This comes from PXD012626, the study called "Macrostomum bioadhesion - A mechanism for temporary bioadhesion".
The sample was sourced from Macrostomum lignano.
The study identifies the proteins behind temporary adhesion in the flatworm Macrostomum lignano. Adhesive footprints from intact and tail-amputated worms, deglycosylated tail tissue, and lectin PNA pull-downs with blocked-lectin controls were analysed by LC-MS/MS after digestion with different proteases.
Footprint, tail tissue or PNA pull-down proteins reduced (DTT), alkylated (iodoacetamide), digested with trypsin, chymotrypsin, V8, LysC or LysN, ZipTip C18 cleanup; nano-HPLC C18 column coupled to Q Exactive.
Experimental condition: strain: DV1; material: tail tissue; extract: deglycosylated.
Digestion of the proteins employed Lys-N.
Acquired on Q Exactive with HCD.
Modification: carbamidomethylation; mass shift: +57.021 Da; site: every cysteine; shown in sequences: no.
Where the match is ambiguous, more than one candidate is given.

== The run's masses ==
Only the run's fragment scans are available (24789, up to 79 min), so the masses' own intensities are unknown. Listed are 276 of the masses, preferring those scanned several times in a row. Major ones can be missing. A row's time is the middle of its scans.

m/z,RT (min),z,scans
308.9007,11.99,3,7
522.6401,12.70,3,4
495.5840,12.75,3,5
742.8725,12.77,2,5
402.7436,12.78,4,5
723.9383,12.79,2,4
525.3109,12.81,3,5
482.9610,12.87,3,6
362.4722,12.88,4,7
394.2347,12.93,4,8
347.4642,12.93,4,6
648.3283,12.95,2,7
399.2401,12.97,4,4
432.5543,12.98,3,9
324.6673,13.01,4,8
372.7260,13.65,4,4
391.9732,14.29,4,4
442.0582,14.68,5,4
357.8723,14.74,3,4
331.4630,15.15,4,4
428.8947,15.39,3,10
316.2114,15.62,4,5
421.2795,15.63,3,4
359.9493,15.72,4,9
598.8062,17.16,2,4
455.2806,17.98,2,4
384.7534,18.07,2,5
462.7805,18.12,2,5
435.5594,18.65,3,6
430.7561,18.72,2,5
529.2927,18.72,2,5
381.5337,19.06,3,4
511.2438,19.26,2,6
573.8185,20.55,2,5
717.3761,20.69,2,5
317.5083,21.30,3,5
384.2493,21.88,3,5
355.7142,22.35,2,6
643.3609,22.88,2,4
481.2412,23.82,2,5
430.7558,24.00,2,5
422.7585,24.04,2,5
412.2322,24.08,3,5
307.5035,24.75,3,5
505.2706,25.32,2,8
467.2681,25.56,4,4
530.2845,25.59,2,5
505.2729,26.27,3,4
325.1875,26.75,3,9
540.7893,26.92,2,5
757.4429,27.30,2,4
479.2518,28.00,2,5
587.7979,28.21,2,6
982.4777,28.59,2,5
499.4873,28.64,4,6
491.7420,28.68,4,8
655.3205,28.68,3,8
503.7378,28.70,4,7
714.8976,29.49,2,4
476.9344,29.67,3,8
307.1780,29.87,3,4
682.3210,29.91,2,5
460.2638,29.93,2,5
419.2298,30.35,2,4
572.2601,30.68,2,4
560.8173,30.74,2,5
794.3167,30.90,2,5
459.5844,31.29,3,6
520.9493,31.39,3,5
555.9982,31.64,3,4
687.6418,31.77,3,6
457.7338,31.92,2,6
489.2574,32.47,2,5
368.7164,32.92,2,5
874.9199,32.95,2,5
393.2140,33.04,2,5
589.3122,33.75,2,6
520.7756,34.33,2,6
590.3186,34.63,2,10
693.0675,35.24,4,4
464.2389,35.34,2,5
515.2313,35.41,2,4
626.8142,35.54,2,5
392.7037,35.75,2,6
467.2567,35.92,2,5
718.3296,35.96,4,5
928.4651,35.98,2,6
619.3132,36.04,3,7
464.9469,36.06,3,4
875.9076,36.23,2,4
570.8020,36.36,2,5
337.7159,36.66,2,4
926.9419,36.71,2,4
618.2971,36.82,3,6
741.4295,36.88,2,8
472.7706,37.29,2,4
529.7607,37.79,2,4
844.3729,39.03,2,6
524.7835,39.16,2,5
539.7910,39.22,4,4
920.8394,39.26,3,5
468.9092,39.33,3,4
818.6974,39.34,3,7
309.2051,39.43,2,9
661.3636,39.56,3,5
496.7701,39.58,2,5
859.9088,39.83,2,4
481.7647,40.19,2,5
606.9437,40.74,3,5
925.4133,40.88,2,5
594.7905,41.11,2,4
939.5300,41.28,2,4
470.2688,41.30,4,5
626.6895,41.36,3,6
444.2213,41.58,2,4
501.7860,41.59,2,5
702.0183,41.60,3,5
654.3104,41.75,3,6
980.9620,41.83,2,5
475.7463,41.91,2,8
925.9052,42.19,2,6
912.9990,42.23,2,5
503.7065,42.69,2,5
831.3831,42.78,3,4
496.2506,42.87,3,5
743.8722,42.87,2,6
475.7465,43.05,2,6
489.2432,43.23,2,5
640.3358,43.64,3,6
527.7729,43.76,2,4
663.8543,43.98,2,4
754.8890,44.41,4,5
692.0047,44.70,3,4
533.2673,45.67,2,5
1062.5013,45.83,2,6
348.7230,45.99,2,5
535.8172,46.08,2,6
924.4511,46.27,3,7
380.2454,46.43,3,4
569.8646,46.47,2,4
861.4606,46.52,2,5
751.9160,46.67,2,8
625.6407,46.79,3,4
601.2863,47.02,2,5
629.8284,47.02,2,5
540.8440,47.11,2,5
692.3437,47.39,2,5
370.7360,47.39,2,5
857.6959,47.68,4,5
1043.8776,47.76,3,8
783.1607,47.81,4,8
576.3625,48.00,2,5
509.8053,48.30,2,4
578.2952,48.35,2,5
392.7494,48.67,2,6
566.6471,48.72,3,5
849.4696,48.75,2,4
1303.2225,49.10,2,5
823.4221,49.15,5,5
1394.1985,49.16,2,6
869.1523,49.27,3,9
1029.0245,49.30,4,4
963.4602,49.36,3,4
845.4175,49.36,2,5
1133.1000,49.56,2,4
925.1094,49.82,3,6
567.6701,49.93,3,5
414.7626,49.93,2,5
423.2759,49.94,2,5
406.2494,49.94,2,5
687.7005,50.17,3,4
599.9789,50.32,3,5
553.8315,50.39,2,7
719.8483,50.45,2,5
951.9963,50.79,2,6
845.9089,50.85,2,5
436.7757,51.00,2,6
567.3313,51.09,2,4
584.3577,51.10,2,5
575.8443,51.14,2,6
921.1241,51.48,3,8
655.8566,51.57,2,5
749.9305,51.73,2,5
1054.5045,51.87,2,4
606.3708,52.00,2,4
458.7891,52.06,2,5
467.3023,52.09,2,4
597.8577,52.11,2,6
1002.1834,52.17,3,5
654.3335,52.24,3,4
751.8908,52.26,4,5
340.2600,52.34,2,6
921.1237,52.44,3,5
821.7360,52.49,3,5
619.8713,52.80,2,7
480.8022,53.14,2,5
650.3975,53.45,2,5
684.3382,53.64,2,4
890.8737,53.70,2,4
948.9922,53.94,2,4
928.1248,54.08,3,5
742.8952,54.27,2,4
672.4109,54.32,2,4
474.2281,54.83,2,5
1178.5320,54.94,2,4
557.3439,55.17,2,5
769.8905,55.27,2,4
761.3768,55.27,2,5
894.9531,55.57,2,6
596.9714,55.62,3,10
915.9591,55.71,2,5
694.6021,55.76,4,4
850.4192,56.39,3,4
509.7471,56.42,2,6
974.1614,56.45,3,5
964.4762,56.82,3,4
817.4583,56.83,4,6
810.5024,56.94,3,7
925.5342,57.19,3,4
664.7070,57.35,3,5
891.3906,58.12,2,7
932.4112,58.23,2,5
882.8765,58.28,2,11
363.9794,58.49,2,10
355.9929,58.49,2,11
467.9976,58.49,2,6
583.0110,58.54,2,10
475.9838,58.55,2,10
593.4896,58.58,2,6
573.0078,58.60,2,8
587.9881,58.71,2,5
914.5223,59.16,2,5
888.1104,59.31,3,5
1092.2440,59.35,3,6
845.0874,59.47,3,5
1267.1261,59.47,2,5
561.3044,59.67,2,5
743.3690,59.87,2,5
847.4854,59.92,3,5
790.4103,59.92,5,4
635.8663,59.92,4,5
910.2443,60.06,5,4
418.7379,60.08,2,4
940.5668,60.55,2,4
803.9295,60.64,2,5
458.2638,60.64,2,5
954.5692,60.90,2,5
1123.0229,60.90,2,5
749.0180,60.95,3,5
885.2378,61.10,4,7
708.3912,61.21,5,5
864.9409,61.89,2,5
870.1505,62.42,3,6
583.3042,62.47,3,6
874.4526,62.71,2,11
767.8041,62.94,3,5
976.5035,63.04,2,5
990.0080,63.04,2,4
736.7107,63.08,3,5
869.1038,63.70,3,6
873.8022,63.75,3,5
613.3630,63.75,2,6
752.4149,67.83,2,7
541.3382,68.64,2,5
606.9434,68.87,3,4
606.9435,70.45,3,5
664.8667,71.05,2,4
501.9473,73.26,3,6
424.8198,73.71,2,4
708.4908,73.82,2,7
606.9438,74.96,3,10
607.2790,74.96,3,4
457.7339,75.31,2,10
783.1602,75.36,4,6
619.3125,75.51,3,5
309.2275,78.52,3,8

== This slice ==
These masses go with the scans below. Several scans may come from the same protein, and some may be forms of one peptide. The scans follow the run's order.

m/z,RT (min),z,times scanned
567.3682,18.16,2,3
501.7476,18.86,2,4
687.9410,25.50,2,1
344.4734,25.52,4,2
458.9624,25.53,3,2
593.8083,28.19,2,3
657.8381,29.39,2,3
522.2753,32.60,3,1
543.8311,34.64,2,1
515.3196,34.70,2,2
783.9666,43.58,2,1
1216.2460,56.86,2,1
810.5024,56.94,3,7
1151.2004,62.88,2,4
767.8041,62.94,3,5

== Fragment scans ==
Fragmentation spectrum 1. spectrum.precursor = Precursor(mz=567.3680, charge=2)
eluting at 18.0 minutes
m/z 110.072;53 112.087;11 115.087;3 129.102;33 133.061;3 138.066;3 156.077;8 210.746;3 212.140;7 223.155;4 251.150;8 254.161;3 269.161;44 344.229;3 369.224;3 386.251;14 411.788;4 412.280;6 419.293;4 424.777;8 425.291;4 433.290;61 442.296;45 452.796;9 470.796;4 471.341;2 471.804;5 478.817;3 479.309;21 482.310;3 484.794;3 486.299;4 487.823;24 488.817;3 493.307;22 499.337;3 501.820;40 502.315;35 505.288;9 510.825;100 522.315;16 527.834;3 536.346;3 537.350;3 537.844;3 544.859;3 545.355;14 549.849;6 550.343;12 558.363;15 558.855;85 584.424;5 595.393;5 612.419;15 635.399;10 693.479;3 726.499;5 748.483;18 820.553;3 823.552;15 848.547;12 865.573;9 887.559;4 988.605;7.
Explained peaks:
269.16: y2 +HL
522.32: y4 +PR
635.40: y5 +I
748.48: y6 +I
452.80: y7^2 +R
386.25: b3 +KTR
499.34: b4 +I
612.42: b5 +I
865.57: b7 +PR
433.29: b7^2
501.82: b8^2 +H
251.15: y2-H2O
505.29: y4-NH3
887.56: y7-NH3
988.61: y8-NH3
212.14: b2-H2O
369.22: b3-NH3
482.31: b4-NH3
595.39: b5-NH3
848.55: b7-NH3
424.78: b7-NH3^2
493.31: b8-NH3^2
471.34: a4
584.42: a5
558.36: prec-H2O^2
558.86: prec-NH3^2
254.16: internal-PR
110.07: imm H
112.09: imm R-NH3
Best candidate: KTRIIPRHL
Match probability: 0.99
Source protein: Histone H2A (BOX15_Mlig006486g1, A0A267EPL1)

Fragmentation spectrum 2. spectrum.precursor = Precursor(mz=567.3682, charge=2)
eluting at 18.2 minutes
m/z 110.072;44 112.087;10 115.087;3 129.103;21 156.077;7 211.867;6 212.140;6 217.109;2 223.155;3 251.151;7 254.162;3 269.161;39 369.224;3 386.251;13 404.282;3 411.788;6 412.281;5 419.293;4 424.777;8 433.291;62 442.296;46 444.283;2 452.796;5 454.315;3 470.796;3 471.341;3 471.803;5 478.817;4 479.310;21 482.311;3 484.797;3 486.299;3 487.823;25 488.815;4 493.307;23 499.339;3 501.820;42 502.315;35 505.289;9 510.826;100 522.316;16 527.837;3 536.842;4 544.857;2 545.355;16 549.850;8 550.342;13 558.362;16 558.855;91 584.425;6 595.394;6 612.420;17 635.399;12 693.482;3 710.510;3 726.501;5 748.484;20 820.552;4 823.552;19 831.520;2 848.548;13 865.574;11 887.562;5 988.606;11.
The same precursor as scan 1 and at about the same time. The peaks in common include that scan's b7, b7^2, b8^2, y2, y4, y5, y6 and y7^2.
Explained peaks:
269.16: y2 +HL
522.32: y4 +PR
635.40: y5 +I
748.48: y6 +I
452.80: y7^2 +R
386.25: b3 +KTR
499.34: b4 +I
612.42: b5 +I
865.57: b7 +PR
433.29: b7^2
501.82: b8^2 +H
251.15: y2-H2O
505.29: y4-NH3
887.56: y7-NH3
444.28: y7-NH3^2
988.61: y8-NH3
212.14: b2-H2O
369.22: b3-NH3
482.31: b4-NH3
595.39: b5-NH3
848.55: b7-NH3
424.78: b7-NH3^2
493.31: b8-NH3^2
471.34: a4
584.43: a5
558.36: prec-H2O^2
558.86: prec-NH3^2
254.16: internal-PR
110.07: imm H
112.09: imm R-NH3
Best candidate: KTRIIPRHL
Match probability: 0.99
Source protein: Histone H2A (BOX15_Mlig006486g1, A0A267EPL1)

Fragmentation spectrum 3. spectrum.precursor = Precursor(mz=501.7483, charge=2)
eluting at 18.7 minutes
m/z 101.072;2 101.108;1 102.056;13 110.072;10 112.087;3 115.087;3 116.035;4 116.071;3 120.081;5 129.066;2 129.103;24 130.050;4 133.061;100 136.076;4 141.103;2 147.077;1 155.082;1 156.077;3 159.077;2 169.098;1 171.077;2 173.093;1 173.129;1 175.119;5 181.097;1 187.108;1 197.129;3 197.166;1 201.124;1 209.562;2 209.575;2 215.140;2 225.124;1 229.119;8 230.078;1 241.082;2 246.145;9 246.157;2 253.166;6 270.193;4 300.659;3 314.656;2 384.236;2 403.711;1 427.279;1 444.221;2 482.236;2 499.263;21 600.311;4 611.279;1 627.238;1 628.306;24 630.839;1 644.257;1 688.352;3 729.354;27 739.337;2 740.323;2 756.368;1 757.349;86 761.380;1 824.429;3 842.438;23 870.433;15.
Explained peaks:
133.06: y1 +N
246.15: y2 +L
270.19: b2 +IR
384.24: b3 +N
499.26: b4 +D
628.31: b5 +E
314.66: b5^2
757.35: b6 +E
870.43: b7 +L
116.04: y1-NH3
229.12: y2-NH3
253.17: b2-NH3
482.24: b4-NH3
611.28: b5-NH3
739.34: b6-H2O
740.32: b6-NH3
600.31: a5
729.35: a6
842.44: a7
230.08: internal-ND
102.06: imm E
112.09: imm R-NH3
Best candidate: IRNDEELN
Match probability: 0.99
Source protein: Histone H2A (BOX15_Mlig006486g1, A0A267EPL1)

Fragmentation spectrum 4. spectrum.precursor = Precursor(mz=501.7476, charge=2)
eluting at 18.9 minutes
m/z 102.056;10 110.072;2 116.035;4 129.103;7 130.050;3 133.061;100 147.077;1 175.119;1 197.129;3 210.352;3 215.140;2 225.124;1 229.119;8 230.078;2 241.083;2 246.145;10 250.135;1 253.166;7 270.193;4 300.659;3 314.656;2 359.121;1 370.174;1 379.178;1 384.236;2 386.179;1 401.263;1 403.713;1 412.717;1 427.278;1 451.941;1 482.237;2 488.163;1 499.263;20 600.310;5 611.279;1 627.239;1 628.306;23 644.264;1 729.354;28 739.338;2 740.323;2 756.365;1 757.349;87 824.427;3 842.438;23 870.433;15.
Same precursor as scan 3 and at about the same time. The peaks in common include that scan's b3, b4, b5, b5^2, b6, b7, y1 and y2.
Explained peaks:
133.06: y1 +N
246.15: y2 +L
270.19: b2 +IR
384.24: b3 +N
499.26: b4 +D
250.14: b4^2
628.31: b5 +E
314.66: b5^2
757.35: b6 +E
379.18: b6^2
870.43: b7 +L
116.04: y1-NH3
229.12: y2-NH3
253.17: b2-NH3
482.24: b4-NH3
611.28: b5-NH3
739.34: b6-H2O
740.32: b6-NH3
370.17: b6-H2O^2
600.31: a5
729.35: a6
842.44: a7
230.08: internal-ND
359.12: internal-NDE
386.18: internal-RND
488.16: internal-NDEE
102.06: imm E
Best candidate: IRNDEELN
Match probability: 0.99
Source protein: Histone H2A (BOX15_Mlig006486g1, A0A267EPL1)

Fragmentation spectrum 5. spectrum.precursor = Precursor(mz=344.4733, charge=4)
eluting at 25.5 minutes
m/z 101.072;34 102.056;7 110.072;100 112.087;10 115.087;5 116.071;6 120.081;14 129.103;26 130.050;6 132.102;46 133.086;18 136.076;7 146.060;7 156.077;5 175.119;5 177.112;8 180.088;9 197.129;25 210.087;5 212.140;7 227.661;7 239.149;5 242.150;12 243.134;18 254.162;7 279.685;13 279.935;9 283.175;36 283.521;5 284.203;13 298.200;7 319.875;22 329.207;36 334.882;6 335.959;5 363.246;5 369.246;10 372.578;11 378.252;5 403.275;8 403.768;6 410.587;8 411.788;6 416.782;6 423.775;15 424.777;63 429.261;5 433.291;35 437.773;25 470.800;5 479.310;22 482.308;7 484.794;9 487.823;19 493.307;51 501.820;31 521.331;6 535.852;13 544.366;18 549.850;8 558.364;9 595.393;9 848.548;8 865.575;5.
Relative to scan 2, the neutral mass is about 241.14 Da heavier. Recurring here: that scan's b7, b7^2 and b8^2.
Explained peaks:
132.10: y1 +L
865.58: b7
433.29: b7^2
501.82: b8^2 +H
334.88: b8^3
558.36: b9^2 +L
372.58: b9^3
242.15: y2-H2O
243.13: y2-NH3
212.14: b2-H2O
482.31: b4-NH3
595.39: b5-NH3
298.20: b5-NH3^2
848.55: b7-NH3
424.78: b7-NH3^2
493.31: b8-NH3^2
549.85: b9-NH3^2
254.16: internal-PR
101.07: imm Q
110.07: imm H
112.09: imm R-NH3
Best candidate: KTRIIPRHLQL
Match probability: 0.85
Source protein: Histone H2A (BOX15_Mlig006486g1, A0A267EPL1)

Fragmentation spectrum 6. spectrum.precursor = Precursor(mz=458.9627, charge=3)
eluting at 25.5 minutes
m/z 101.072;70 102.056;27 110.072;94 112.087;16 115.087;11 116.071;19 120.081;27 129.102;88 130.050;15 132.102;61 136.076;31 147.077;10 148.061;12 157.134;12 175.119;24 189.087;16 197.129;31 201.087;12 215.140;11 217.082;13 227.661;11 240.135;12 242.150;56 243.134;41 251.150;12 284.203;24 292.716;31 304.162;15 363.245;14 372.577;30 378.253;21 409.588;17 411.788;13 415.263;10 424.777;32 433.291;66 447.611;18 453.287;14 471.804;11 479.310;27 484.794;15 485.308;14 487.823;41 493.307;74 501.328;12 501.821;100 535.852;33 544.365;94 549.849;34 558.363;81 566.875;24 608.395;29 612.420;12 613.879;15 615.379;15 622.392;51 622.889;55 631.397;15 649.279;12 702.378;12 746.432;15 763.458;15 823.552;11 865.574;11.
The same neutral mass as scan 5, at another charge and at about the same time. The peaks in common include scan 5's b7, b7^2, b8^2, b9^2 and y1.
Explained peaks:
132.10: y1 +L
763.46: y6
612.42: b5
865.57: b7 +PR
433.29: b7^2
501.82: b8^2 +H
558.36: b9^2 +L
622.39: b10^2 +Q
242.15: y2-H2O
243.13: y2-NH3
746.43: y6-NH3
615.38: y10-NH3^2
424.78: b7-NH3^2
493.31: b8-NH3^2
549.85: b9-NH3^2
613.88: b10-NH3^2
453.29: prec-NH3^3
101.07: imm Q
110.07: imm H
112.09: imm R-NH3
622.89: b10^2 13C
Best candidate: KTRIIPRHLQL
Match probability: 0.99
Source protein: Histone H2A (BOX15_Mlig006486g1, A0A267EPL1)

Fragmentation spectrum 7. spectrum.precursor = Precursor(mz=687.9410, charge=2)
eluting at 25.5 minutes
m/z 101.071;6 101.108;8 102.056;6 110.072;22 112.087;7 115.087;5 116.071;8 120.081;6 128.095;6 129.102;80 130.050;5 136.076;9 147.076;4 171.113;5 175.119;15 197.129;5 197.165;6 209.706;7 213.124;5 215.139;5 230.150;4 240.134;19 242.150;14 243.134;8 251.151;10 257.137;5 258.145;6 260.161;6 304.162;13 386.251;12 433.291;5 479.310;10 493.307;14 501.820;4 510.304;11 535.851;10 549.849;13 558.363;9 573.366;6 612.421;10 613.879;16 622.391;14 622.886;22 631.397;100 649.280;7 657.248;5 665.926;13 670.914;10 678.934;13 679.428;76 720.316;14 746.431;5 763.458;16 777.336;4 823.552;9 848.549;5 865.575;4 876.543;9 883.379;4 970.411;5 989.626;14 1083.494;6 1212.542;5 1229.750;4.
The same neutral mass as scan 6, in a different charge state and at about the same time. The peaks in common include scan 6's b5, b7, b7^2, b8^2, b9^2, b10^2 and y6.
Explained peaks:
260.16: y2 +QL
510.30: y4 +HL
763.46: y6 +PR
876.54: y7 +I
989.63: y8 +I
573.37: y9^2 +R
230.15: b2 +KT
386.25: b3 +R
612.42: b5 +II
865.58: b7 +PR
433.29: b7^2
501.82: b8^2 +H
558.36: b9^2 +L
622.39: b10^2 +Q
242.15: y2-H2O
243.13: y2-NH3
746.43: y6-NH3
1229.75: y10-NH3
213.12: b2-NH3
848.55: b7-NH3
493.31: b8-NH3^2
549.85: b9-NH3^2
613.88: b10-NH3^2
101.11: a1
678.93: prec-H2O^2
679.43: prec-NH3^2
101.07: imm Q
110.07: imm H
112.09: imm R-NH3
Best candidate: KTRIIPRHLQL
Match probability: 0.99
Source protein: Histone H2A (BOX15_Mlig006486g1, A0A267EPL1)

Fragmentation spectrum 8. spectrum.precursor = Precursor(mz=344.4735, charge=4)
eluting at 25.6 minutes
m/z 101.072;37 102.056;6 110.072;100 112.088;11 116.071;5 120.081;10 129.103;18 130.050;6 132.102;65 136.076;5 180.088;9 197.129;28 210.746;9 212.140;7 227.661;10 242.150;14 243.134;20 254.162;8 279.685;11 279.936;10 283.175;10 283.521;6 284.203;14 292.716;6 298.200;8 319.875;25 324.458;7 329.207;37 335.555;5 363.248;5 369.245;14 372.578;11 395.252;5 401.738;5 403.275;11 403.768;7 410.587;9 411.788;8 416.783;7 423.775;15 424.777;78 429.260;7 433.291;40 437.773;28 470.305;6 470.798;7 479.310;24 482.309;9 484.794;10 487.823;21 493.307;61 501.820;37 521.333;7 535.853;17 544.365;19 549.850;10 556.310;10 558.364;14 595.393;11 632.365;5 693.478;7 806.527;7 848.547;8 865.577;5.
The same precursor as scan 5 and at about the same time. Shared peaks include that scan's b7, b7^2, b8^2, b9^2, b9^3 and y1.
Explained peaks:
132.10: y1 +L
865.58: b7
433.29: b7^2
501.82: b8^2 +H
558.36: b9^2 +L
372.58: b9^3
242.15: y2-H2O
243.13: y2-NH3
212.14: b2-H2O
482.31: b4-NH3
595.39: b5-NH3
298.20: b5-NH3^2
848.55: b7-NH3
424.78: b7-NH3^2
493.31: b8-NH3^2
549.85: b9-NH3^2
254.16: internal-PR
632.37: internal-PRHLQ
101.07: imm Q
110.07: imm H
112.09: imm R-NH3
Best candidate: KTRIIPRHLQL
Match probability: 0.90
Source protein: Histone H2A (BOX15_Mlig006486g1, A0A267EPL1)

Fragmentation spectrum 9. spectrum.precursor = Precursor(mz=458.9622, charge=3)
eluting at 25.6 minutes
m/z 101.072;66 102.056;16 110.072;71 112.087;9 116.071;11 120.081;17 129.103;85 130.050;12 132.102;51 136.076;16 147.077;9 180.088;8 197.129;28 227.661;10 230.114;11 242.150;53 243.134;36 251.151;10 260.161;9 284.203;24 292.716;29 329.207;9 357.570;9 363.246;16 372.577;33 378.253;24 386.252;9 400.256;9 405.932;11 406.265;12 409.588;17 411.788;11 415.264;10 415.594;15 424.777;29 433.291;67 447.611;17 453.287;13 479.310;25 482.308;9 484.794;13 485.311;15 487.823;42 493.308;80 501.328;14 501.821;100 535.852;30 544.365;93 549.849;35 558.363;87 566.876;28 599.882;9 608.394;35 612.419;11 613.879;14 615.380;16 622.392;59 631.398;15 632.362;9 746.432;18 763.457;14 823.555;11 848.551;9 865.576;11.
The same neutral mass as scan 8, at another charge and at about the same time. Recurring here: that scan's b7, b7^2, b8^2, b9^2 and y1.
Explained peaks:
132.10: y1 +L
260.16: y2 +Q
763.46: y6
386.25: b3 +KTR
612.42: b5 +II
865.58: b7 +PR
433.29: b7^2
501.82: b8^2 +H
558.36: b9^2 +L
622.39: b10^2 +Q
242.15: y2-H2O
243.13: y2-NH3
746.43: y6-NH3
615.38: y10-NH3^2
482.31: b4-NH3
848.55: b7-NH3
424.78: b7-NH3^2
493.31: b8-NH3^2
549.85: b9-NH3^2
613.88: b10-NH3^2
453.29: prec-NH3^3
251.15: internal-HL
632.36: internal-PRHLQ
101.07: imm Q
110.07: imm H
112.09: imm R-NH3
Best candidate: KTRIIPRHLQL
Match probability: 0.99
Source protein: Histone H2A (BOX15_Mlig006486g1, A0A267EPL1)

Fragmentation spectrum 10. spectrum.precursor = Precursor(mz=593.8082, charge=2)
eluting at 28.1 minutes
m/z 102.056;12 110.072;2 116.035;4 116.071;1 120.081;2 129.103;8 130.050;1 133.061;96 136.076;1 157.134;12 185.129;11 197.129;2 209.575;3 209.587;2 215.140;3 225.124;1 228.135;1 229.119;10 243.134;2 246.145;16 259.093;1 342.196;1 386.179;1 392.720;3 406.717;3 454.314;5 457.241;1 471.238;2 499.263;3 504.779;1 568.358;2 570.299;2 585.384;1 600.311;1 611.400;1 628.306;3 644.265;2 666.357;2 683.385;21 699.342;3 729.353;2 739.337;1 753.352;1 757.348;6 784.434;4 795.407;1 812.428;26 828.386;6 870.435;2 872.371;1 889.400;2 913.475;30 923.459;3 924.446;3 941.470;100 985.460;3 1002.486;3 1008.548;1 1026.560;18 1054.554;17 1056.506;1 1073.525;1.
Relative to scan 3, this peptide measures about 184.12 Da heavier. Shared peaks include scan 3's y1 and y2. Moved by the same mass, divided by the ion's charge: scan 3's b2 to 454.31 (b4 here), b3 to 568.36 (b5 here), b4 to 683.39 (b6 here), b5 to 812.43 (b7 here), b5^2 to 406.72 (b7^2 here).
Explained peaks:
133.06: y1 +N
246.15: y2 +L
889.40: y7
1002.49: y8 +I
1073.53: y9 +A
185.13: b2 +LA
454.31: b4 +IR
568.36: b5 +N
683.39: b6 +D
342.20: b6^2
812.43: b7 +E
406.72: b7^2
941.47: b8 +E
471.24: b8^2
1054.55: b9 +L
116.04: y1-NH3
228.14: y2-H2O
229.12: y2-NH3
872.37: y7-NH3
985.46: y8-NH3
1056.51: y9-NH3
666.36: b6-NH3
795.41: b7-NH3
923.46: b8-H2O
924.45: b8-NH3
157.13: a2
784.43: a7
913.48: a8
1026.56: a9
215.14: internal-EL-CO
225.12: internal-EL-H2O
243.13: internal-EL
259.09: internal-EE
386.18: internal-RND
499.26: internal-IRND
102.06: imm E
Best candidate: LAIRNDEELN
Match probability: 0.99
Source protein: Histone H2A (BOX15_Mlig006486g1, A0A267EPL1)

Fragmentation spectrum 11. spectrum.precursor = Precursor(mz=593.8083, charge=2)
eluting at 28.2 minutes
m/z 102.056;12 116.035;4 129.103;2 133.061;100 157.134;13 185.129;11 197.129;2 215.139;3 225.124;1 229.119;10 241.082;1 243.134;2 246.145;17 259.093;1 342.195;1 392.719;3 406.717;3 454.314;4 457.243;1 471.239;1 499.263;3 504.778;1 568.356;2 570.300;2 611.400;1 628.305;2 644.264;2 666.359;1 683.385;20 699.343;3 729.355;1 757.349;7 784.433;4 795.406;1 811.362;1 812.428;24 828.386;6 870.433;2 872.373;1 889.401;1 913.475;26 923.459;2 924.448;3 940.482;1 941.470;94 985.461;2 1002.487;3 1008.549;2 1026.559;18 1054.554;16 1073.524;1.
The same precursor as scan 10 and at about the same time. The peaks in common include scan 10's b8, b8^2, b9, y1, y2, y7, y8 and y9.
Explained peaks:
133.06: y1 +N
246.15: y2 +L
889.40: y7
1002.49: y8 +I
1073.52: y9 +A
185.13: b2 +LA
454.31: b4 +IR
568.36: b5 +N
683.39: b6 +D
342.20: b6^2
812.43: b7 +E
406.72: b7^2
941.47: b8 +E
471.24: b8^2
1054.55: b9 +L
116.04: y1-NH3
229.12: y2-NH3
872.37: y7-NH3
985.46: y8-NH3
666.36: b6-NH3
795.41: b7-NH3
923.46: b8-H2O
924.45: b8-NH3
157.13: a2
784.43: a7
913.48: a8
1026.56: a9
215.14: internal-EL-CO
225.12: internal-EL-H2O
241.08: internal-EE-H2O
243.13: internal-EL
259.09: internal-EE
499.26: internal-IRND
102.06: imm E
Best candidate: LAIRNDEELN
Match probability: 0.99
Source protein: Histone H2A (BOX15_Mlig006486g1, A0A267EPL1)

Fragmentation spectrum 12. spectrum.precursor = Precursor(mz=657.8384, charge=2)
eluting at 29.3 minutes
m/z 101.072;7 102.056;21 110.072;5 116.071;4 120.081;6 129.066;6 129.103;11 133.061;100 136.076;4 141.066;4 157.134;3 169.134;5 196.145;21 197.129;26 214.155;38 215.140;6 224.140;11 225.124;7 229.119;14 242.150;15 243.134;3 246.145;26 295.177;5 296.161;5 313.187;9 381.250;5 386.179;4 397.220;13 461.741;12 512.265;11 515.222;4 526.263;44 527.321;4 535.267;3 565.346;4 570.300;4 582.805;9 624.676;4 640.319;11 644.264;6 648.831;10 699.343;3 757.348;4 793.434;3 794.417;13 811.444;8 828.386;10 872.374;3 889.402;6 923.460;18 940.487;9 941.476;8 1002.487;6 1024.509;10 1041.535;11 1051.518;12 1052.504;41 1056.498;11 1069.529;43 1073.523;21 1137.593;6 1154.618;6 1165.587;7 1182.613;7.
Relative to scan 11, this peptide measures about 128.06 Da heavier. The peaks in common include that scan's y1, y2, y7, y8 and y9. Shifted by that mass, divided by the ion's charge: scan 11's b2 to 313.19 (b3 here), b6 to 811.44 (b7 here), b7 to 940.49 (b8 here), b8 to 1069.53 (b9 here), b8^2 to 535.27 (b9^2 here).
Explained peaks:
133.06: y1 +N
246.15: y2 +L
889.40: y7
1002.49: y8 +I
1073.52: y9 +A
242.15: b2 +QL
313.19: b3 +A
811.44: b7
940.49: b8 +E
1069.53: b9 +E
535.27: b9^2
1182.61: b10 +L
229.12: y2-NH3
872.37: y7-NH3
1056.50: y9-NH3
224.14: b2-H2O
225.12: b2-NH3
295.18: b3-H2O
296.16: b3-NH3
565.35: b5-NH3
793.43: b7-H2O
794.42: b7-NH3
397.22: b7-H2O^2
923.46: b8-NH3
461.74: b8-H2O^2
1051.52: b9-H2O
1052.50: b9-NH3
526.26: b9-H2O^2
1165.59: b10-NH3
582.81: b10-H2O^2
101.07: a1
214.16: a2
1041.54: a9
1154.62: a10
648.83: prec-H2O^2
215.14: internal-EL-CO
243.13: internal-EL
386.18: internal-RND
515.22: internal-RNDE
102.06: imm E
Best candidate: QLAIRNDEELN
Match probability: 0.99
Source protein: Histone H2A (BOX15_Mlig006486g1, A0A267EPL1)

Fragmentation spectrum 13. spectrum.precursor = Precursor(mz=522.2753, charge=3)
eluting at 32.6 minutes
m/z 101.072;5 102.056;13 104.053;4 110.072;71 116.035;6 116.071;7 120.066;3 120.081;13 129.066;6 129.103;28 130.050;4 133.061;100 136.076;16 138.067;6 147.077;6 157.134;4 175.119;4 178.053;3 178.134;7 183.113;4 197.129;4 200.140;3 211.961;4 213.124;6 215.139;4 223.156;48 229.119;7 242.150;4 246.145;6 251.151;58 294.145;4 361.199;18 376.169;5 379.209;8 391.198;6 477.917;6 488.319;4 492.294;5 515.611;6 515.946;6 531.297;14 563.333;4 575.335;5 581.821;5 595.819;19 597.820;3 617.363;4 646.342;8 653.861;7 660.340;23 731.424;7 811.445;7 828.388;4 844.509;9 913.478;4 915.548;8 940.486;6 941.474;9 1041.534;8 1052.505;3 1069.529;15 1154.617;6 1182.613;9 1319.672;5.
Against scan 12, the neutral mass is about 250.14 Da heavier. Shared peaks include scan 12's y1 and y2. Moved by the same mass, divided by the ion's charge: that scan's b2 to 492.29 (b4 here), b3 to 563.33 (b5 here), b9 to 1319.67 (b11 here), b9^2 to 660.34 (b11^2 here).
Explained peaks:
133.06: y1 +N
246.15: y2 +L
251.15: b2 +HL
379.21: b3 +Q
492.29: b4 +L
563.33: b5 +A
531.30: b9^2
595.82: b10^2 +E
1319.67: b11 +E
660.34: b11^2
116.04: y1-NH3
229.12: y2-NH3
361.20: b3-H2O
223.16: a2
242.15: internal-LQ
101.07: imm Q
102.06: imm E
110.07: imm H
Best candidate: HLQLAIRNDEELN
Match probability: 0.99
Source protein: Histone H2A (BOX15_Mlig006486g1, A0A267EPL1)

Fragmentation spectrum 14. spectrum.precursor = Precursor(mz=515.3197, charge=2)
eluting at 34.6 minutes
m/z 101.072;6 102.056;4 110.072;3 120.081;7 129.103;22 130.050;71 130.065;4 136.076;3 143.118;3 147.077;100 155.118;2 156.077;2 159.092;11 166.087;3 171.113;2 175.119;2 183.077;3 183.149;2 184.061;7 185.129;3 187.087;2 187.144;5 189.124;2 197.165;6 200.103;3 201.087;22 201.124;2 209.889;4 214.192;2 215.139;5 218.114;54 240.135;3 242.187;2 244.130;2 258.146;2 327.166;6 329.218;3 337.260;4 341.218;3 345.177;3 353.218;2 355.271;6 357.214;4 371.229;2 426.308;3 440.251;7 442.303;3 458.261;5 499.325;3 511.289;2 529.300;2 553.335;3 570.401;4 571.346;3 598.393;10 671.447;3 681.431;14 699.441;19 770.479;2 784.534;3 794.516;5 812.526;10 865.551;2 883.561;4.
Explained peaks:
147.08: y1 +Q
218.11: y2 +A
242.19: b2 +KL
355.27: b3 +L
442.30: b4 +S
499.33: b5 +G
598.39: b6 +V
699.44: b7 +T
812.53: b8 +I
883.56: b9 +A
130.05: y1-NH3
200.10: y2-H2O
201.09: y2-NH3
337.26: b3-H2O
681.43: b7-H2O
341.22: b7-H2O^2
794.52: b8-H2O
865.55: b9-H2O
214.19: a2
570.40: a6
671.45: a7
784.53: a8
185.13: internal-IA
187.14: internal-TI-CO
201.12: internal-LS
215.14: internal-TI
240.14: internal-LSG-H2O
244.13: internal-SGV
258.15: internal-LSG
345.18: internal-SGVT
357.21: internal-LSGV
371.23: internal-LLSG
101.07: imm Q
Best candidate: KLLSGVTIAQ
Match probability: 0.99
Source protein: Histone H2A (BOX15_Mlig006486g1, A0A267EPL1)

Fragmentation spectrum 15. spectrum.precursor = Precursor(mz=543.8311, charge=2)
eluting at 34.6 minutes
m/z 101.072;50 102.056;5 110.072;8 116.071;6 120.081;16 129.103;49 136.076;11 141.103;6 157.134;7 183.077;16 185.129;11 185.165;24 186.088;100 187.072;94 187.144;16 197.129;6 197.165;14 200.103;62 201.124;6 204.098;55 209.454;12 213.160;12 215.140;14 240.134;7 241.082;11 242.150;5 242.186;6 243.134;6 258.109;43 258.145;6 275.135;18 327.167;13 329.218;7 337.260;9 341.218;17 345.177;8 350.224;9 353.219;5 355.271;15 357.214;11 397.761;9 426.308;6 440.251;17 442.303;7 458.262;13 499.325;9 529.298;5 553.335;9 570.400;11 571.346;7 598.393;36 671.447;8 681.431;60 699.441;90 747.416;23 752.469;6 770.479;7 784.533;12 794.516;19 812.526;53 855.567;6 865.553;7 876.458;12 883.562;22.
Relative to scan 14, the neutral mass is about 57.02 Da heavier. The peaks in common include that scan's b2, b3, b4, b5, b6, b7, b8 and b9. Moved by the same mass: scan 14's y1 to 204.10 (y2 here), y2 to 275.14 (y3 here).
Explained peaks:
204.10: y2 +QG
275.14: y3 +A
242.19: b2 +KL
355.27: b3 +L
442.30: b4 +S
499.33: b5 +G
598.39: b6 +V
699.44: b7 +T
350.22: b7^2
812.53: b8 +I
883.56: b9 +A
186.09: y2-H2O
187.07: y2-NH3
258.11: y3-NH3
337.26: b3-H2O
681.43: b7-H2O
341.22: b7-H2O^2
794.52: b8-H2O
397.76: b8-H2O^2
865.55: b9-H2O
570.40: a6
671.45: a7
784.53: a8
855.57: a9
157.13: internal-IA-CO
185.13: internal-IA
187.14: internal-TI-CO
197.13: internal-TI-H2O
200.10: internal-AQ
201.12: internal-LS
215.14: internal-TI
240.13: internal-LSG-H2O
258.15: internal-LSG
345.18: internal-SGVT
357.21: internal-LSGV
101.07: imm Q
Best candidate: KLLSGVTIAQG
Match probability: 0.99
Source protein: Histone H2A (BOX15_Mlig006486g1, A0A267EPL1)

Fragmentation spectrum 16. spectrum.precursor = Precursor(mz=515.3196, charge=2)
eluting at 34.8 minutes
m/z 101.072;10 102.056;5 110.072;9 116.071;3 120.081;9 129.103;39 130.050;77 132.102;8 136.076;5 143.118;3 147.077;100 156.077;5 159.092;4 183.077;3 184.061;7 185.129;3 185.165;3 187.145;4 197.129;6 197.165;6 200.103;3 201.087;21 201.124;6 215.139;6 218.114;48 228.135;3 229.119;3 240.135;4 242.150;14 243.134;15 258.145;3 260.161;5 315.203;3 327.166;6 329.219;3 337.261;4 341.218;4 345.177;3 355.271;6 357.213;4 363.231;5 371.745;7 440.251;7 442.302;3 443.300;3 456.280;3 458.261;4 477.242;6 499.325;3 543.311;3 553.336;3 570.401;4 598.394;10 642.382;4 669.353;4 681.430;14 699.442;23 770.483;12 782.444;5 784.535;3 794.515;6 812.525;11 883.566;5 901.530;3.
The same precursor as scan 14 and at about the same time. Recurring here: that scan's b4, b5, b6, b7, b8, b9, y1 and y2.
Explained peaks:
147.08: y1 +Q
218.11: y2 +A
901.53: y9
355.27: b3 +KLL
442.30: b4 +S
499.33: b5 +G
598.39: b6 +V
699.44: b7 +T
812.53: b8 +I
883.57: b9 +A
130.05: y1-NH3
200.10: y2-H2O
201.09: y2-NH3
337.26: b3-H2O
681.43: b7-H2O
341.22: b7-H2O^2
794.52: b8-H2O
570.40: a6
784.54: a8
185.13: internal-IA
187.15: internal-TI-CO
197.13: internal-TI-H2O
201.12: internal-LS
215.14: internal-TI
240.14: internal-LSG-H2O
258.15: internal-LSG
345.18: internal-SGVT
357.21: internal-LSGV
101.07: imm Q
Best candidate: KLLSGVTIAQ
Match probability: 0.99
Source protein: Histone H2A (BOX15_Mlig006486g1, A0A267EPL1)

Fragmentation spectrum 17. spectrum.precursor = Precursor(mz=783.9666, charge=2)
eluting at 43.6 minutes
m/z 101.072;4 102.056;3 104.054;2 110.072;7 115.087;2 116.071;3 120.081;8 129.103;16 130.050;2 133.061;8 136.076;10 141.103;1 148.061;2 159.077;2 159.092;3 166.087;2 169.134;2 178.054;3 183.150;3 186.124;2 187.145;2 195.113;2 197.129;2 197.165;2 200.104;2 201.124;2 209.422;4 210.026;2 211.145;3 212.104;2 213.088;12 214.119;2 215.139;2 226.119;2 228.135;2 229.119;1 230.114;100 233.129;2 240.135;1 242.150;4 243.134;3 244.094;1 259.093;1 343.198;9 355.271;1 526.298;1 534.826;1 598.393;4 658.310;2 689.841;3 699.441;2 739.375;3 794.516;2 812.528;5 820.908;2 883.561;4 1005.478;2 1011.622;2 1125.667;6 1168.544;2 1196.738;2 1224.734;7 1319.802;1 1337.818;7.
Relative to scan 15, the neutral mass is about 480.27 Da heavier. Recurring here: scan 15's b3, b6, b7, b8 and b9.
Explained peaks:
133.06: y1 +N
230.11: y2 +P
343.20: y3 +L
355.27: b3 +KLL
598.39: b6 +SGV
699.44: b7 +T
812.53: b8 +I
883.56: b9 +A
1011.62: b10 +Q
534.83: b11^2 +G
1125.67: b12 +G
1224.73: b13 +V
1337.82: b14 +L
212.10: y2-H2O
213.09: y2-NH3
794.52: b8-H2O
1319.80: b14-H2O
1196.74: a13
183.15: internal-LP-CO
187.15: internal-TI-CO
197.13: internal-TI-H2O
200.10: internal-AQ
201.12: internal-LS
211.15: internal-LP
214.12: internal-GGV
215.14: internal-TI
101.07: imm Q
Best candidate: KLLSGVTIAQGGVLPN
Match probability: 0.99
Source protein: Histone H2A (BOX15_Mlig006486g1, A0A267EPL1)

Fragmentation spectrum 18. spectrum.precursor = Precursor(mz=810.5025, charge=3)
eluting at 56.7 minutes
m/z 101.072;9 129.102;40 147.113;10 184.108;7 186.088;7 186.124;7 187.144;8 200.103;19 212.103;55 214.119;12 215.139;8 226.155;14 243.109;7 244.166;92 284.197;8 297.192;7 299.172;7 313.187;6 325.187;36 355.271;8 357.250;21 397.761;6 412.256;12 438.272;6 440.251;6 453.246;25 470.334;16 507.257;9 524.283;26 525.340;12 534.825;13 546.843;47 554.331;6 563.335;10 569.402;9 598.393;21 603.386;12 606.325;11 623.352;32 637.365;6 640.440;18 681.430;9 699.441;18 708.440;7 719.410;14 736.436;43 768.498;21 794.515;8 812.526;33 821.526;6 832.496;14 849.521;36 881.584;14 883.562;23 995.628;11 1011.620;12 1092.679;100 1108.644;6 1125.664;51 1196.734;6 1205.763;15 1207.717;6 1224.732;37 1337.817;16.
Against scan 17, this peptide measures about 862.57 Da heavier. Recurring here: that scan's b7, b8, b9, b10, b11^2, b12, b13 and b14. Shifted by that mass: scan 17's y1 to 995.63 (y9 here), y2 to 1092.68 (y10 here), y3 to 1205.76 (y11 here).
Explained peaks:
147.11: y1 +K
244.17: y2 +P
357.25: y3 +L
470.33: y4 +L
569.40: y5 +V
640.44: y6 +A
768.50: y7 +Q
881.58: y8 +I
995.63: y9 +N
1092.68: y10 +P
546.84: y10^2
1205.76: y11 +L
603.39: y11^2
681.43: y13^2 +GV
355.27: b3 +KLL
598.39: b6 +SGV
699.44: b7 +T
812.53: b8 +I
883.56: b9 +A
1011.62: b10 +Q
534.83: b11^2 +G
1125.66: b12 +G
563.34: b12^2
1224.73: b13 +V
1337.82: b14 +L
129.10: y1-H2O
226.16: y2-H2O
794.52: b8-H2O
397.76: b8-H2O^2
1108.64: b12-NH3
554.33: b12-H2O^2
1196.73: a13
184.11: internal-PN-CO
186.09: internal-QG
187.14: internal-TI-CO
200.10: internal-AQ
212.10: internal-PN
214.12: internal-GGV
215.14: internal-TI
243.11: internal-QGG
284.20: internal-AVL
299.17: internal-QAV
313.19: internal-IAQ
325.19: internal-LPN
412.26: internal-IQAV
438.27: internal-LPNI
453.25: internal-PNIQ
524.28: internal-PNIQA
623.35: internal-PNIQAV
101.07: imm Q
Best candidate: KLLSGVTIAQGGVLPNIQAVLLPK
Match probability: 0.99
Source protein: Histone H2A (BOX15_Mlig006486g1, A0A267EPL1)

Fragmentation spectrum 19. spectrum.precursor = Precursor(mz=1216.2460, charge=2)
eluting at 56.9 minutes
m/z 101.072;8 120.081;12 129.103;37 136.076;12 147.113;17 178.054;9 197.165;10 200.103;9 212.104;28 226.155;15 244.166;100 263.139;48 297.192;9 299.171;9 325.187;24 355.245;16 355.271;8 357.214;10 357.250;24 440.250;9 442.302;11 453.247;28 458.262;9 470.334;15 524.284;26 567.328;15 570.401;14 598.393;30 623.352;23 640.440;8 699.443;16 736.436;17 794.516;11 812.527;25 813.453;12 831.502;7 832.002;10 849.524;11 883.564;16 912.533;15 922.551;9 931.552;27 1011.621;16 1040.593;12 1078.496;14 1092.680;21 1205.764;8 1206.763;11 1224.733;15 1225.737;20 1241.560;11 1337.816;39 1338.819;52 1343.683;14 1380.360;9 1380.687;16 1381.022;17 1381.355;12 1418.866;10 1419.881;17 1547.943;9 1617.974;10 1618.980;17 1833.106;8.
Explained peaks:
147.11: y1 +K
244.17: y2 +P
357.25: y3 +L
470.33: y4 +L
640.44: y6 +AV
1092.68: y10
1205.76: y11 +L
1418.87: y14 +GGV
1617.97: y16 +AQ
355.27: b3 +KLL
442.30: b4 +S
598.39: b6 +GV
699.44: b7 +T
812.53: b8 +I
883.56: b9 +A
1011.62: b10 +Q
1224.73: b13 +GGV
1337.82: b14 +L
831.50: b17^2 +PNI
129.10: y1-H2O
226.16: y2-H2O
794.52: b8-H2O
570.40: a6
299.17: internal-QAV
325.19: internal-LPN
357.21: internal-LSGV
453.25: internal-PNIQ
524.28: internal-PNIQA
623.35: internal-PNIQAV
101.07: imm Q
832.00: b17^2 13C
1206.76: y11 13C
1225.74: b13 13C
1338.82: b14 13C
1419.88: y14 13C
1618.98: y16 13C
Best candidate: KLLSGVTIAQGGVLPNIQAVLLPK with an M+2 precursor
Match probability: 0.85
Source protein: Histone H2A (BOX15_Mlig006486g1, A0A267EPL1)

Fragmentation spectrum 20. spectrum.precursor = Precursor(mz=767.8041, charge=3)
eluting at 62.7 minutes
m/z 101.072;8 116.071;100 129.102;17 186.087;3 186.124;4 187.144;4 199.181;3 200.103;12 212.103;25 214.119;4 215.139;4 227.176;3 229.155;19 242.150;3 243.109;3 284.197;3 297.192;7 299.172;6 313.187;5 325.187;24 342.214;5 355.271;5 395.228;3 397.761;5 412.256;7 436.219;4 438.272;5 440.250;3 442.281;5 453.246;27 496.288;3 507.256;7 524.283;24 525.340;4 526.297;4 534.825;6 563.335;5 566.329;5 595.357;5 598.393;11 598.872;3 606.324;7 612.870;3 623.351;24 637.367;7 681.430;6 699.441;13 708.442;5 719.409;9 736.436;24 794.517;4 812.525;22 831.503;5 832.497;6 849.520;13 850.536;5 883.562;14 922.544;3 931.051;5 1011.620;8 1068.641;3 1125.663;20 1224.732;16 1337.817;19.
Compared with scan 18, this peptide measures about 128.10 Da lighter. Shared peaks include scan 18's b8, b9, b10, b11^2, b12, b12^2, b13 and b14. Shifted by that mass: that scan's y2 to 116.07 (y1 here), y3 to 229.16 (y2 here).
Explained peaks:
116.07: y1 +P
229.16: y2 +L
355.27: b3 +KLL
598.39: b6 +SGV
699.44: b7 +T
812.53: b8 +I
883.56: b9 +A
442.28: b9^2
1011.62: b10 +Q
1068.64: b11 +G
534.83: b11^2
1125.66: b12 +G
563.34: b12^2
1224.73: b13 +V
612.87: b13^2
1337.82: b14 +L
831.50: b17^2 +PNI
931.05: b19^2 +QA
681.43: b7-H2O
794.52: b8-H2O
397.76: b8-H2O^2
922.54: b19-NH3^2
186.09: internal-QG
187.14: internal-TI-CO
199.18: internal-LL-CO
200.10: internal-AQ
212.10: internal-PN
214.12: internal-GGV
215.14: internal-TI
227.18: internal-LL
242.15: internal-IQ
243.11: internal-QGG
284.20: internal-AVL
299.17: internal-QAV
313.19: internal-IAQ
325.19: internal-LPN
412.26: internal-IQAV
438.27: internal-LPNI
453.25: internal-PNIQ
524.28: internal-PNIQA
623.35: internal-PNIQAV
101.07: imm Q
Best candidate: KLLSGVTIAQGGVLPNIQAVLLP
Match probability: 0.99
Source protein: Histone H2A (BOX15_Mlig006486g1, A0A267EPL1)

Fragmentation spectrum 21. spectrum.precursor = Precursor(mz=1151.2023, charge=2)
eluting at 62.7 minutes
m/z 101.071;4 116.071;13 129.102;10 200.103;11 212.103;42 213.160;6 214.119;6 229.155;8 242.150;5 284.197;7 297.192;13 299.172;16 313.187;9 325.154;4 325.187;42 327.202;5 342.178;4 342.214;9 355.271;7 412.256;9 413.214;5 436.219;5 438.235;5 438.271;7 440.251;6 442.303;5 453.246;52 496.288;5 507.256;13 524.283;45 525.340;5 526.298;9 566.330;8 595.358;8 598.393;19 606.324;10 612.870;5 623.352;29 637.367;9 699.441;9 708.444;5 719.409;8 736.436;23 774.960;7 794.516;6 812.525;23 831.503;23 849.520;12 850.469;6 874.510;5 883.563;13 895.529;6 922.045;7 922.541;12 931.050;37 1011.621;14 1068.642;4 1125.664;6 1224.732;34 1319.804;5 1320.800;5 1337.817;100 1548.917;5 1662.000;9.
Same neutral mass as scan 20, at another charge and at about the same time. Recurring here: scan 20's b12, b13, b13^2, b14, b17^2, b19^2, y1 and y2.
Explained peaks:
116.07: y1 +P
229.16: y2 +L
355.27: b3 +KLL
442.30: b4 +S
598.39: b6 +GV
699.44: b7 +T
812.53: b8 +I
883.56: b9 +A
1011.62: b10 +Q
1068.64: b11 +G
1125.66: b12 +G
1224.73: b13 +V
612.87: b13^2
1337.82: b14 +L
1548.92: b16 +PN
774.96: b16^2
1662.00: b17 +I
831.50: b17^2
895.53: b18^2 +Q
931.05: b19^2 +A
794.52: b8-H2O
1319.80: b14-H2O
1320.80: b14-NH3
922.05: b19-H2O^2
922.54: b19-NH3^2
200.10: internal-AQ
212.10: internal-PN
213.16: internal-VL
214.12: internal-GGV
242.15: internal-IQ
284.20: internal-AVL
299.17: internal-QAV
313.19: internal-IAQ
325.19: internal-LPN
327.20: internal-GGVL
342.18: internal-QGGV
412.26: internal-IQAV
438.27: internal-LPNI
453.25: internal-PNIQ
524.28: internal-PNIQA
623.35: internal-PNIQAV
101.07: imm Q
Best candidate: KLLSGVTIAQGGVLPNIQAVLLP
Match probability: 0.99
Source protein: Histone H2A (BOX15_Mlig006486g1, A0A267EPL1)

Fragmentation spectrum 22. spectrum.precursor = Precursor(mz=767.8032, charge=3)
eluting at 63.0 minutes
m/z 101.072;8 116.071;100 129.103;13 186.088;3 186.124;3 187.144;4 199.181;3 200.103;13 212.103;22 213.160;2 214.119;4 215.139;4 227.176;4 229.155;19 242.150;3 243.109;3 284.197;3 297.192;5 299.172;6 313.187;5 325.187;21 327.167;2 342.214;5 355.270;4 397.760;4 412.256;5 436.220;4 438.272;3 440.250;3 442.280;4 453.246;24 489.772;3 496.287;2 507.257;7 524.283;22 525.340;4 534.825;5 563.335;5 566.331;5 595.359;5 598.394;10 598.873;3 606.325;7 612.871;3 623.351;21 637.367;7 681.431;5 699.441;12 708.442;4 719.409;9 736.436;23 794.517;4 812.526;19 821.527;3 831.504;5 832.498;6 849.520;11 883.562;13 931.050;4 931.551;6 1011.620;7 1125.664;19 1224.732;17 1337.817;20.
Same neutral mass as scan 21, in a different charge state and at about the same time. Shared peaks include scan 21's b12, b13, b13^2, b14, b17^2, b19^2, y1 and y2.
Explained peaks:
116.07: y1 +P
229.16: y2 +L
355.27: b3 +KLL
598.39: b6 +SGV
699.44: b7 +T
812.53: b8 +I
883.56: b9 +A
442.28: b9^2
1011.62: b10 +Q
534.83: b11^2 +G
1125.66: b12 +G
563.34: b12^2
1224.73: b13 +V
612.87: b13^2
1337.82: b14 +L
831.50: b17^2 +PNI
931.05: b19^2 +QA
681.43: b7-H2O
794.52: b8-H2O
397.76: b8-H2O^2
186.09: internal-QG
187.14: internal-TI-CO
199.18: internal-LL-CO
200.10: internal-AQ
212.10: internal-PN
213.16: internal-VL
214.12: internal-GGV
215.14: internal-TI
227.18: internal-LL
242.15: internal-IQ
243.11: internal-QGG
284.20: internal-AVL
299.17: internal-QAV
313.19: internal-IAQ
325.19: internal-LPN
412.26: internal-IQAV
438.27: internal-LPNI
453.25: internal-PNIQ
524.28: internal-PNIQA
623.35: internal-PNIQAV
101.07: imm Q
931.55: b19^2 13C
Best candidate: KLLSGVTIAQGGVLPNIQAVLLP
Match probability: 0.99
Source protein: Histone H2A (BOX15_Mlig006486g1, A0A267EPL1)

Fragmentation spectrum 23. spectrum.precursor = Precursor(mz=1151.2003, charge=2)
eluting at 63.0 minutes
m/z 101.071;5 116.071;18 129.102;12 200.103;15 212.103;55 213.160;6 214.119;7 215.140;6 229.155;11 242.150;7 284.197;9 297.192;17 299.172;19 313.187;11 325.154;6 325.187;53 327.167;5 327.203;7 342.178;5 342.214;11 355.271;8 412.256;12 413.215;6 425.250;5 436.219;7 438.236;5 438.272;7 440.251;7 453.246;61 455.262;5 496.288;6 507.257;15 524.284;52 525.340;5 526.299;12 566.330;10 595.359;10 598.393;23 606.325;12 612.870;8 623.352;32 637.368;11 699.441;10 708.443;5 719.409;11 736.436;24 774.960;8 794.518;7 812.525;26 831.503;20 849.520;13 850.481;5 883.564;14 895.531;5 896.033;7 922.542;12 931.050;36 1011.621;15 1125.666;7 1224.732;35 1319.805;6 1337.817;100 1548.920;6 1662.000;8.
Same neutral mass as scan 22, at another charge and at about the same time. Recurring here: that scan's b12, b13, b13^2, b14, b17^2, b19^2, y1 and y2.
Explained peaks:
116.07: y1 +P
229.16: y2 +L
355.27: b3 +KLL
598.39: b6 +SGV
699.44: b7 +T
812.53: b8 +I
883.56: b9 +A
1011.62: b10 +Q
1125.67: b12 +GG
1224.73: b13 +V
612.87: b13^2
1337.82: b14 +L
1548.92: b16 +PN
774.96: b16^2
1662.00: b17 +I
831.50: b17^2
895.53: b18^2 +Q
931.05: b19^2 +A
794.52: b8-H2O
1319.81: b14-H2O
922.54: b19-NH3^2
214.12: internal-GGV
284.20: internal-AVL
299.17: internal-QAV
313.19: internal-IAQ
325.19: internal-LPN
327.20: internal-GGVL
342.18: internal-QGGV
412.26: internal-IQAV
438.27: internal-LPNI
453.25: internal-PNIQ
524.28: internal-PNIQA
623.35: internal-PNIQAV
101.07: imm Q
896.03: b18^2 13C
Best candidate: KLLSGVTIAQGGVLPNIQAVLLP
Match probability: 0.99
Source protein: Histone H2A (BOX15_Mlig006486g1, A0A267EPL1)

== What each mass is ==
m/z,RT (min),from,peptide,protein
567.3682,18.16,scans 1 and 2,KTRIIPRHL,Histone H2A (A0A267EPL1)
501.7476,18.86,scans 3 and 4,IRNDEELN,Histone H2A (A0A267EPL1)
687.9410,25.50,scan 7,KTRIIPRHLQL,Histone H2A (A0A267EPL1)
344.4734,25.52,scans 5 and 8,KTRIIPRHLQL,Histone H2A (A0A267EPL1)
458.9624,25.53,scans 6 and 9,KTRIIPRHLQL,Histone H2A (A0A267EPL1)
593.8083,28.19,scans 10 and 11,LAIRNDEELN,Histone H2A (A0A267EPL1)
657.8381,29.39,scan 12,QLAIRNDEELN,Histone H2A (A0A267EPL1)
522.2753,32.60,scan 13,HLQLAIRNDEELN,Histone H2A (A0A267EPL1)
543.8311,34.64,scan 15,KLLSGVTIAQG,Histone H2A (A0A267EPL1)
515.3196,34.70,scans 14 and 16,KLLSGVTIAQ,Histone H2A (A0A267EPL1)
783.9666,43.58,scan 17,KLLSGVTIAQGGVLPN,Histone H2A (A0A267EPL1)
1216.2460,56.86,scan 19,KLLSGVTIAQGGVLPNIQAVLLPK with an M+2 precursor,Histone H2A (A0A267EPL1)
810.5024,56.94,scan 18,KLLSGVTIAQGGVLPNIQAVLLPK,Histone H2A (A0A267EPL1)
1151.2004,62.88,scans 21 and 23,KLLSGVTIAQGGVLPNIQAVLLP,Histone H2A (A0A267EPL1)
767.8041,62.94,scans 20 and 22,KLLSGVTIAQGGVLPNIQAVLLP,Histone H2A (A0A267EPL1)

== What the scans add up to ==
- Scans 1, 2, 3, 4, 5, 6, 7, 8, 9, 10, 11, 12, 13, 14, 15, 16, 17, 18, 19, 20, 21, 22 and 23: 11 peptides of Histone H2A (BOX15_Mlig006486g1, A0A267EPL1). These scans cover residues 93-136 of its 144 residues.